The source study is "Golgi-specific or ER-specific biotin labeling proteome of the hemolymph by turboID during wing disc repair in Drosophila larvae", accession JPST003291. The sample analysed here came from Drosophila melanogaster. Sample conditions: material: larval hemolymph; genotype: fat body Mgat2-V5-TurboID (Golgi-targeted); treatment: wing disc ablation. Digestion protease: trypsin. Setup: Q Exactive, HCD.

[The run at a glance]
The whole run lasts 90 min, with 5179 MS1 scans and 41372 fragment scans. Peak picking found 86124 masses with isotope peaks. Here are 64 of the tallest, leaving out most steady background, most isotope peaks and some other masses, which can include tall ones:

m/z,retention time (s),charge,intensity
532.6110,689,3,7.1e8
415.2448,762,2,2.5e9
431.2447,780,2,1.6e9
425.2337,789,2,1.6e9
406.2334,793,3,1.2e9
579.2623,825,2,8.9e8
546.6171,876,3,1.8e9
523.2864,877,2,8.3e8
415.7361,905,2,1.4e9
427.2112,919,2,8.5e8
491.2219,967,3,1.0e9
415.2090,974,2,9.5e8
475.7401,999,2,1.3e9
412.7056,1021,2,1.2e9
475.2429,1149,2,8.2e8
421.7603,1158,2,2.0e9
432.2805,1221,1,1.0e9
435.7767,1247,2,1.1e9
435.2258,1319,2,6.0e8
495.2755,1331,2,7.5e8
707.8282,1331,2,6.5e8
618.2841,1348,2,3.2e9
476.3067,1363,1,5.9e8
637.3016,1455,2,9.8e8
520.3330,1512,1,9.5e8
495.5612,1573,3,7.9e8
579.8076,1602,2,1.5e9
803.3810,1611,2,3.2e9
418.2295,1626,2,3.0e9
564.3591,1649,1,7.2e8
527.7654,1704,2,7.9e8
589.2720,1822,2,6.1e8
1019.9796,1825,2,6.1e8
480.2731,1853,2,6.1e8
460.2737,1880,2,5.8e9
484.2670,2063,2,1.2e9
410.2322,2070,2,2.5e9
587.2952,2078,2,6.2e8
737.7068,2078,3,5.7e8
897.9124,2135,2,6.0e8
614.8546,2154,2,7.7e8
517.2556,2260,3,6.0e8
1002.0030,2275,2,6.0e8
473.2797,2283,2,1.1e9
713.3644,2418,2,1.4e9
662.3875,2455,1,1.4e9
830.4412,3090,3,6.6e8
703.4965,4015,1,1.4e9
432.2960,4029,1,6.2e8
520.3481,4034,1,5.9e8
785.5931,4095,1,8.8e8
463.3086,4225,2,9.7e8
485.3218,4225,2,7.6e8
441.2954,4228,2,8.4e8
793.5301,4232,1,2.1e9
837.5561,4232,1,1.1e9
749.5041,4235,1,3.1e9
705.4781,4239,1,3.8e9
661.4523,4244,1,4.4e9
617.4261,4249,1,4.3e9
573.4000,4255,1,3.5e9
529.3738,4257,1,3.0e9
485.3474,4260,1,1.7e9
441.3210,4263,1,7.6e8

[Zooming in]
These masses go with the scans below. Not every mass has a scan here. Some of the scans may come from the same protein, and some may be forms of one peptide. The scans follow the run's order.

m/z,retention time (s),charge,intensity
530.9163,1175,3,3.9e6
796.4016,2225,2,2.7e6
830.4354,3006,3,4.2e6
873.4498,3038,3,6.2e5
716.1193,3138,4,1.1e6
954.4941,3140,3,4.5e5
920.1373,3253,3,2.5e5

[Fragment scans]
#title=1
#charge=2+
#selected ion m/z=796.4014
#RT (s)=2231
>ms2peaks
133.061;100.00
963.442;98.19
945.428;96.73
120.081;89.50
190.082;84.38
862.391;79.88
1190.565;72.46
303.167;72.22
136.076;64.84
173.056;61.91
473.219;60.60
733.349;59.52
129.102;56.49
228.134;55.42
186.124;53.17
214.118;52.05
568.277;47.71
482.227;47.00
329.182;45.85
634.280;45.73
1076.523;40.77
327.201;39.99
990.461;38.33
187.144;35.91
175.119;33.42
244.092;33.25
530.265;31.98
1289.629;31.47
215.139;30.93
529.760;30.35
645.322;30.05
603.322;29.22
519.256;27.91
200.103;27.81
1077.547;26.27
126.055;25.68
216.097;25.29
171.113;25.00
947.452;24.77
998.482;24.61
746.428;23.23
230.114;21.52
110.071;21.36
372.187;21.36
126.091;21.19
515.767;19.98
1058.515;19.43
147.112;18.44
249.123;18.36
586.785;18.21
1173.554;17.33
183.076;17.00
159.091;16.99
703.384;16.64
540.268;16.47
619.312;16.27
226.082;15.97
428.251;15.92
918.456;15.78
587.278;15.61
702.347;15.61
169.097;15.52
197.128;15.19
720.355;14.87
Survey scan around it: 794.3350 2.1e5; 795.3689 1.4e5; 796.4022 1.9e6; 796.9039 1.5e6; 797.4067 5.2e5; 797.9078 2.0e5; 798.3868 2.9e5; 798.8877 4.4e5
Peaks accounted for: 133.061 = y(1), 190.082 = y(2), 303.167 = y(3), 244.092 = b(2), 372.187 = b(3), 519.256 = b(4), 634.280 = b(5), 733.349 = b(6), 862.391 = b(7), 963.442 = b(8), 482.227 = b(8)++, 1076.523 = b(9), 1190.565 = b(10), 1289.629 = b(11), 645.322 = b(11)++, 173.056 = y(2)-NH3, 226.082 = b(2)-H2O, 945.428 = b(8)-H2O, 473.219 = b(8)-H2O++, 1058.515 = b(9)-H2O, 529.760 = b(9)-H2O++, 1173.554 = b(10)-NH3, 586.785 = b(10)-H2O++, 587.278 = b(10)-NH3++, 216.097 = a(2), 171.113 = int LG, 186.124 = int NV-CO, 187.144 = int TI-CO, 197.128 = int TI-H2O, 214.118 = int NV, 215.139 = int TI, 228.134 = int IN, 327.201 = int INV, 329.182 = int TIN, 428.251 = int TINV, 120.081 = imm(F), 530.265 = b(9)-H2O++ isotope
Peptide matches:
* NEKFDVETINVLGN (secure)

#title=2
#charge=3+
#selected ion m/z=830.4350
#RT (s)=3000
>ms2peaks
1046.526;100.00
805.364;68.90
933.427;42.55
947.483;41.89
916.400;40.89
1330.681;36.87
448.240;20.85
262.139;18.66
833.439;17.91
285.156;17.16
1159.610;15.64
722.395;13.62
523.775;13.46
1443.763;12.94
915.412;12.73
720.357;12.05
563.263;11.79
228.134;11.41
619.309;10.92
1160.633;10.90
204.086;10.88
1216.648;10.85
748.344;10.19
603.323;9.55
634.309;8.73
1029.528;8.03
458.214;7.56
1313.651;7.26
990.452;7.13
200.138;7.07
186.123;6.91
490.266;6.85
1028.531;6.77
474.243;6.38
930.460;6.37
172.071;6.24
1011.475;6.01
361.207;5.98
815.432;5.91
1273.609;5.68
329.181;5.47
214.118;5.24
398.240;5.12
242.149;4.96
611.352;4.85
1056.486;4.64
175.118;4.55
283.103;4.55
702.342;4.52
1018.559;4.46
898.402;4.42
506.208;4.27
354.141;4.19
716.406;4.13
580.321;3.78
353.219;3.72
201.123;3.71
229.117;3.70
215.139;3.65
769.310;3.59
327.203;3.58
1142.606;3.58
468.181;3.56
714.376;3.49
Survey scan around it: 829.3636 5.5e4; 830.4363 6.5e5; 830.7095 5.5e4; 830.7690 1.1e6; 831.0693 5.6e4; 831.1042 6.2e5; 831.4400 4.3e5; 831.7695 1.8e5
Peaks accounted for: 262.139 = y(2), 361.207 = y(3), 448.240 = y(4), 563.263 = y(5), 634.309 = y(6), 748.344 = y(7), 805.364 = y(8), 933.427 = y(9), 1046.526 = y(10), 1159.610 = y(11), 490.266 = b(4), 619.309 = b(5), 720.357 = b(6), 833.439 = b(7), 947.483 = b(8), 474.243 = b(8)++, 523.775 = b(9)++, 580.321 = b(10)++, 1216.648 = b(11), 1330.681 = b(12), 1443.763 = b(13), 722.395 = b(13)++, 915.412 = y(9)-H2O, 916.400 = y(9)-NH3, 458.214 = y(9)-H2O++, 702.342 = b(6)-H2O, 815.432 = b(7)-H2O, 930.460 = b(8)-NH3, 1028.531 = b(9)-H2O, 1029.528 = b(9)-NH3, 1142.606 = b(10)-NH3, 1313.651 = b(12)-NH3, 172.071 = int GN, 186.123 = int NV-CO, 200.138 = int IN-CO, 201.123 = int VE-CO, 214.118 = int NV, 215.139 = int TI, 228.134 = int IN, 229.117 = int VE, 242.149 = int IQ, 285.156 = int LGN, 327.203 = int INV, 329.181 = int TIN, 398.240 = int LGNI
Peptide matches:
* KFDVETINVLGNIIQGNADSVDK (secure)

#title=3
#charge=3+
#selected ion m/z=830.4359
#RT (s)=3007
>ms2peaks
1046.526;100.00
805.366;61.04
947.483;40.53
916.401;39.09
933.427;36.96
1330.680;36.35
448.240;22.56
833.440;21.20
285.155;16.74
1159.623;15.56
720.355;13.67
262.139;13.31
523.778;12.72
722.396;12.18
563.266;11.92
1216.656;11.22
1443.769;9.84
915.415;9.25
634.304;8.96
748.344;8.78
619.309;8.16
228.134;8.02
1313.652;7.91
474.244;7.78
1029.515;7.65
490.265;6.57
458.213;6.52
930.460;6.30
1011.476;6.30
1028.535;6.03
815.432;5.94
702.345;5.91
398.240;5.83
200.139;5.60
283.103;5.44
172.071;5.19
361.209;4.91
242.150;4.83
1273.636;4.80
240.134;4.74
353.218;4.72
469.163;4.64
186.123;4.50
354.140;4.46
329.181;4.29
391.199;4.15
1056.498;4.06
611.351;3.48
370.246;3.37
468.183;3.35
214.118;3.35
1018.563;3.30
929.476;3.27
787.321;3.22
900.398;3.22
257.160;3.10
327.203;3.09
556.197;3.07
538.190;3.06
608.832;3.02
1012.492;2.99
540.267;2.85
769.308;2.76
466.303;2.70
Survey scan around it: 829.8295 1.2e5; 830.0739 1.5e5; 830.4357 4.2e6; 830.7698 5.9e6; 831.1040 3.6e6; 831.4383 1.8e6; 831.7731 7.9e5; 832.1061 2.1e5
The same precursor as scan 2 and at about the same time. Shared peaks include scan 2's y(2), y(3), y(4), y(5), y(6), y(7), y(8) and y(9).
Peaks accounted for: 262.139 = y(2), 361.209 = y(3), 448.240 = y(4), 563.266 = y(5), 634.304 = y(6), 748.344 = y(7), 805.366 = y(8), 933.427 = y(9), 1273.636 = y(12), 391.199 = b(3), 490.265 = b(4), 619.309 = b(5), 720.355 = b(6), 833.440 = b(7), 947.483 = b(8), 474.244 = b(8)++, 523.778 = b(9)++, 1216.656 = b(11), 608.832 = b(11)++, 722.396 = b(13)++, 915.415 = y(9)-H2O, 916.401 = y(9)-NH3, 458.213 = y(9)-H2O++, 702.345 = b(6)-H2O, 815.432 = b(7)-H2O, 929.476 = b(8)-H2O, 930.460 = b(8)-NH3, 1028.535 = b(9)-H2O, 1029.515 = b(9)-NH3, 172.071 = int GN, 186.123 = int NV-CO, 200.139 = int IN-CO, 214.118 = int NV, 228.134 = int IN, 242.150 = int IQ, 285.155 = int LGN, 327.203 = int INV, 329.181 = int TIN, 398.240 = int LGNI
Peptide matches:
* KFDVETINVLGNIIQGNADSVDK (secure)

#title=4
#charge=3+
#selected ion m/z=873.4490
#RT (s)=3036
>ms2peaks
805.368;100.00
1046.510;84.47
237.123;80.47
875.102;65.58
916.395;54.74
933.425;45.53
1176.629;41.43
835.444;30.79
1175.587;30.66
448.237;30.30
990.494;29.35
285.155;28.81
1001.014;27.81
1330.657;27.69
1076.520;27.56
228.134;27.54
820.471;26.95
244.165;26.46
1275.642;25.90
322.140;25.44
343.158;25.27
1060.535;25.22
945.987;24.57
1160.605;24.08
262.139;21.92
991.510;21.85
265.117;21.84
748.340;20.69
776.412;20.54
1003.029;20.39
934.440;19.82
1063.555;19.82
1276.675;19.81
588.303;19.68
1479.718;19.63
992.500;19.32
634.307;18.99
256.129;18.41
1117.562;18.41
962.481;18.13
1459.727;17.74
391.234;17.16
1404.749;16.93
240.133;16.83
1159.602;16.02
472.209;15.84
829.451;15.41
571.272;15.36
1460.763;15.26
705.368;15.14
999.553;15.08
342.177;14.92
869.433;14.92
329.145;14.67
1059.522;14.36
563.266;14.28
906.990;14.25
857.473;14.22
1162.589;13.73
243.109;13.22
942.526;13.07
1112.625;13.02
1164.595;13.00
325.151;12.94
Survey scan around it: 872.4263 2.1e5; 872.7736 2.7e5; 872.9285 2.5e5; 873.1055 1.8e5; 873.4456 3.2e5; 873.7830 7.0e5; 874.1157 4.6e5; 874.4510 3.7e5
Compared with scan 3, this peptide measures about 129.04 Da heavier. Shared peaks include scan 3's y(2), y(4), y(5), y(6), y(8) and y(9). Moved by the same mass, divided by the ion's charge: scan 3's b(5) to 748.340 (b(6) here), b(7) to 962.481 (b(8) here), b(8) to 1076.520 (b(9) here), b(9)++ to 588.303 (b(10)++ here).
Peaks accounted for: 262.139 = y(2), 448.237 = y(4), 563.266 = y(5), 634.307 = y(6), 805.368 = y(8), 933.425 = y(9), 1046.510 = y(10), 1159.602 = y(11), 1330.657 = y(13), 748.340 = b(6), 962.481 = b(8), 1076.520 = b(9), 1175.587 = b(10), 588.303 = b(10)++, 1459.727 = b(13), 916.395 = y(9)-NH3, 991.510 = y(19)-H2O++, 240.133 = b(2)-H2O, 243.109 = int GNA, 285.155 = int LGN
Peptide matches:
* EKFDVETINVLGNIIQGNADSVDK (secure)

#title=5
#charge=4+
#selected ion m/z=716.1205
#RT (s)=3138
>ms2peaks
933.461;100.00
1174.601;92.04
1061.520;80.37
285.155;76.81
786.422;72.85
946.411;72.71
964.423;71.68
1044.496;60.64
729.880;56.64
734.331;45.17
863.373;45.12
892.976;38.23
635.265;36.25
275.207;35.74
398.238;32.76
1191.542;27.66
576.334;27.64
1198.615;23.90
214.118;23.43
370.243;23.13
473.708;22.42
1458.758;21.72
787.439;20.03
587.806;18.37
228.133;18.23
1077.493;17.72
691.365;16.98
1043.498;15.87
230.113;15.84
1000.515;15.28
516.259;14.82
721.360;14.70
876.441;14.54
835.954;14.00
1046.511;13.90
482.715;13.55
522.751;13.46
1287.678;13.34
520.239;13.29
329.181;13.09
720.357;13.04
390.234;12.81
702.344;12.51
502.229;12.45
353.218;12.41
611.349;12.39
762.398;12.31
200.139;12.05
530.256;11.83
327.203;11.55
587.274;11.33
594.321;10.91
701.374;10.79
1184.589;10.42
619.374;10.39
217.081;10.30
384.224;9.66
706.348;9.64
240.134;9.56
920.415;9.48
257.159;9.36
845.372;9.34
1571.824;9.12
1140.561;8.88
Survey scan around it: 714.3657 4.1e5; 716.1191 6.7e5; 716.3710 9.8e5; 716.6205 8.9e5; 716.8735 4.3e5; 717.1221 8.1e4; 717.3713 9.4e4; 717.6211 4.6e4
Peaks accounted for: 275.207 = y(2), 390.234 = y(3), 576.334 = y(5), 691.365 = y(6), 762.398 = y(7), 876.441 = y(8), 933.461 = y(9), 1061.520 = y(10), 1174.601 = y(11), 587.806 = y(11)++, 1287.678 = y(12), 701.374 = y(13)++, 1458.758 = y(14), 729.880 = y(14)++, 1571.824 = y(15), 786.422 = y(15)++, 835.954 = y(16)++, 892.976 = y(17)++, 520.239 = b(4), 635.265 = b(5), 734.331 = b(6), 863.373 = b(7), 964.423 = b(8), 482.715 = b(8)++, 1191.542 = b(10), 1044.496 = y(10)-NH3, 522.751 = y(10)-NH3++, 721.360 = y(14)-NH3++, 502.229 = b(4)-H2O, 845.372 = b(7)-H2O, 946.411 = b(8)-H2O, 473.708 = b(8)-H2O++, 530.256 = b(9)-H2O++, 587.274 = b(10)-H2O++, 217.081 = a(2), 200.139 = int IN-CO, 214.118 = int NV, 228.133 = int IN, 285.155 = int LGN, 327.203 = int INV, 329.181 = int TIN, 384.224 = int NVLG, 398.238 = int LGNI
Peptide matches:
* N(deam)EKFDVETINVLGNIIQGNADSVDKK (probable)

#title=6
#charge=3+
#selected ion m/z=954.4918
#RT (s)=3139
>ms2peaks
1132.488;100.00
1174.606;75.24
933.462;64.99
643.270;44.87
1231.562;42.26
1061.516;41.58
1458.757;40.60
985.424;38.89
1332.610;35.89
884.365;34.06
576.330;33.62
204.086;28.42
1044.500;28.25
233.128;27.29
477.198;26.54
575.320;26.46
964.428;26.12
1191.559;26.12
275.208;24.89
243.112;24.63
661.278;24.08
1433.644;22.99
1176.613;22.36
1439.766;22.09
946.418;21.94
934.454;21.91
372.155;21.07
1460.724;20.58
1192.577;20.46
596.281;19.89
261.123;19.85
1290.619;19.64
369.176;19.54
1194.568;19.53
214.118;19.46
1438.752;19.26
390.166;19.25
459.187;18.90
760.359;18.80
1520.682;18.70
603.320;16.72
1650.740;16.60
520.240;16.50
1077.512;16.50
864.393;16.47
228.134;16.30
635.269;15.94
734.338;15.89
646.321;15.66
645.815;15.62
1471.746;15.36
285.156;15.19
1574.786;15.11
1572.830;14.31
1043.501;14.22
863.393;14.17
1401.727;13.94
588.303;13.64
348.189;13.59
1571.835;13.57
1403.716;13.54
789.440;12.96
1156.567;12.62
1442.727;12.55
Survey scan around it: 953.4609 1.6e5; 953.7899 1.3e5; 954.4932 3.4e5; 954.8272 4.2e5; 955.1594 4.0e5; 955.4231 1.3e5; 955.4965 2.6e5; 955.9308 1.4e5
Same neutral mass as scan 5, in a different charge state and at about the same time. Recurring here: scan 5's b(10), y(2), y(5), y(9), y(10), y(11), y(14) and y(15).
Peaks accounted for: 275.208 = y(2), 576.330 = y(5), 933.462 = y(9), 1061.516 = y(10), 1174.606 = y(11), 1401.727 = y(13), 1458.757 = y(14), 1571.835 = y(15), 520.240 = b(4), 635.269 = b(5), 734.338 = b(6), 863.393 = b(7), 964.428 = b(8), 1077.512 = b(9), 1191.559 = b(10), 596.281 = b(10)++, 1290.619 = b(11), 645.815 = b(11)++, 1403.716 = b(12), 1460.724 = b(13), 1574.786 = b(14), 1043.501 = y(10)-H2O, 1044.500 = y(10)-NH3, 946.418 = b(8)-H2O, 1442.727 = b(13)-H2O, 285.156 = int LGN, 646.321 = b(11)++ isotope, 1572.830 = y(15) isotope
Peptide matches:
* N(deam)EKFDVETINVLGNIIQGNADSVDKK (probable)

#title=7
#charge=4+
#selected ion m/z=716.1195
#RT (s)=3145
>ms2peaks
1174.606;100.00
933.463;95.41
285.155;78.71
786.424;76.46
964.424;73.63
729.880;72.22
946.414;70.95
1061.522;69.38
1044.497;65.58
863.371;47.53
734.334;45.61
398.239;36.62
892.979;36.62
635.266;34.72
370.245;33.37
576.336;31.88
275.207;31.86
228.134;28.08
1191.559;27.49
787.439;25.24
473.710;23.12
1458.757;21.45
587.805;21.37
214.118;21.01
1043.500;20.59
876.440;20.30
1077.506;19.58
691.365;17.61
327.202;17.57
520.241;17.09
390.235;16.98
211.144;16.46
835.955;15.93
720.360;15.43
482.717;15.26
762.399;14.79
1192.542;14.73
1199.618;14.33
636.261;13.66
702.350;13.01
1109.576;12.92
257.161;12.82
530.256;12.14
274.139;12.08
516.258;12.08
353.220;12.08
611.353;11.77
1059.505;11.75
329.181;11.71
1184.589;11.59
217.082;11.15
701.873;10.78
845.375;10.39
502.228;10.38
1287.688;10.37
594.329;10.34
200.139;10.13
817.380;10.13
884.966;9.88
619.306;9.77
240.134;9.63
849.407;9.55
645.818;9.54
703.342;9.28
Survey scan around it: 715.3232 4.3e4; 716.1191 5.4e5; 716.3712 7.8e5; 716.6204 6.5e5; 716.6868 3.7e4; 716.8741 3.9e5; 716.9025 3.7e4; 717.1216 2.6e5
Same precursor as scan 5 and at about the same time. The peaks in common include scan 5's y(11), y(11)++, y(12), y(14), y(14)++, y(15)++, y(16)++ and y(17)++.
Peaks accounted for: 275.207 = y(2), 390.235 = y(3), 576.336 = y(5), 691.365 = y(6), 762.399 = y(7), 876.440 = y(8), 933.463 = y(9), 1061.522 = y(10), 1174.606 = y(11), 587.805 = y(11)++, 1287.688 = y(12), 1458.757 = y(14), 729.880 = y(14)++, 786.424 = y(15)++, 835.955 = y(16)++, 892.979 = y(17)++, 520.241 = b(4), 635.266 = b(5), 734.334 = b(6), 863.371 = b(7), 964.424 = b(8), 482.717 = b(8)++, 1077.506 = b(9), 1191.559 = b(10), 645.818 = b(11)++, 702.350 = b(12)++, 1043.500 = y(10)-H2O, 1044.497 = y(10)-NH3, 502.228 = b(4)-H2O, 845.375 = b(7)-H2O, 946.414 = b(8)-H2O, 473.710 = b(8)-H2O++, 1059.505 = b(9)-H2O, 530.256 = b(9)-H2O++, 217.082 = a(2), 200.139 = int IN-CO, 214.118 = int NV, 228.134 = int IN, 285.155 = int LGN, 327.202 = int INV, 329.181 = int TIN, 398.239 = int LGNI
Peptide matches:
* N(deam)EKFDVETINVLGNIIQGNADSVDKK (probable)

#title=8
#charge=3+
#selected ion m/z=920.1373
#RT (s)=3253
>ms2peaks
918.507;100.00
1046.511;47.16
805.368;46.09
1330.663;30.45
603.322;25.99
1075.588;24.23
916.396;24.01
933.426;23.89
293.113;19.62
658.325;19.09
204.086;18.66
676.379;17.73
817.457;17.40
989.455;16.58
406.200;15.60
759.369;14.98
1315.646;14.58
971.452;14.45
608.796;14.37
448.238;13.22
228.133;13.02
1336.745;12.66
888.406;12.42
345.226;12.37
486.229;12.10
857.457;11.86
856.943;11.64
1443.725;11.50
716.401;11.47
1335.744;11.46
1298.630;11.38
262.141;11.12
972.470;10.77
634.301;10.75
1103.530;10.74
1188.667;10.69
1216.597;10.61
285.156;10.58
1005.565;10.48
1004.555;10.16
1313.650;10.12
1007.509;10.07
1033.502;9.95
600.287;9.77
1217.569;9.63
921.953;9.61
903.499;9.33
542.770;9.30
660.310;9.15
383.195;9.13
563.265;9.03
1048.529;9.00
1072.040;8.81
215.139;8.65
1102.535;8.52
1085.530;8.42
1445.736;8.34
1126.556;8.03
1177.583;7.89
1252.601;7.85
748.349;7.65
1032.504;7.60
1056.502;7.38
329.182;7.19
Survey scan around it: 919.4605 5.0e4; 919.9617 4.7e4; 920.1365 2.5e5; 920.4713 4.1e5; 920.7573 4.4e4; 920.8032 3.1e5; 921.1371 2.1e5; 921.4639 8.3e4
Peaks accounted for: 262.141 = y(2), 448.238 = y(4), 563.265 = y(5), 634.301 = y(6), 748.349 = y(7), 805.368 = y(8), 933.426 = y(9), 1046.511 = y(10), 1330.663 = y(13), 1443.725 = y(14), 759.369 = b(6), 888.406 = b(7), 989.455 = b(8), 1102.535 = b(9), 1216.597 = b(10), 608.796 = b(10)++, 1315.646 = b(11), 658.325 = b(11)++, 856.943 = b(15)++, 916.396 = y(9)-NH3, 1313.650 = y(13)-NH3, 971.452 = b(8)-H2O, 486.229 = b(8)-H2O++, 1085.530 = b(9)-NH3, 542.770 = b(9)-H2O++, 600.287 = b(10)-NH3++, 1298.630 = b(11)-NH3, 215.139 = int TI, 228.133 = int IN, 285.156 = int LGN, 329.182 = int TIN, 1103.530 = b(9) isotope
Peptide matches:
* (+26)-NEKFDVETINVLGNIIQGNADSVDK (uncertain)

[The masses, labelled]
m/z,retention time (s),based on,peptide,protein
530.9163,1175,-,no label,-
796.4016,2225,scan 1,NEKFDVETINVLGN,Lsp2
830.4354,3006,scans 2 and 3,KFDVETINVLGNIIQGNADSVDK,Lsp2
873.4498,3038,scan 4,EKFDVETINVLGNIIQGNADSVDK,Lsp2
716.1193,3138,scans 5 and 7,N(deam)EKFDVETINVLGNIIQGNADSVDKK,Lsp2
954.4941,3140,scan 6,N(deam)EKFDVETINVLGNIIQGNADSVDKK,Lsp2
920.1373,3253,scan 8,(+26)-NEKFDVETINVLGNIIQGNADSVDK (only a guess),"Lsp2, if the peptide is right"

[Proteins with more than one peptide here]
- Scans 1, 2, 3, 4, 5, 6 and 7: 4 peptides of Larval serum protein 2 (Lsp2, Q24388). These scans cover residues 342-367 of its 701 residues. Scan 8 may belong here too.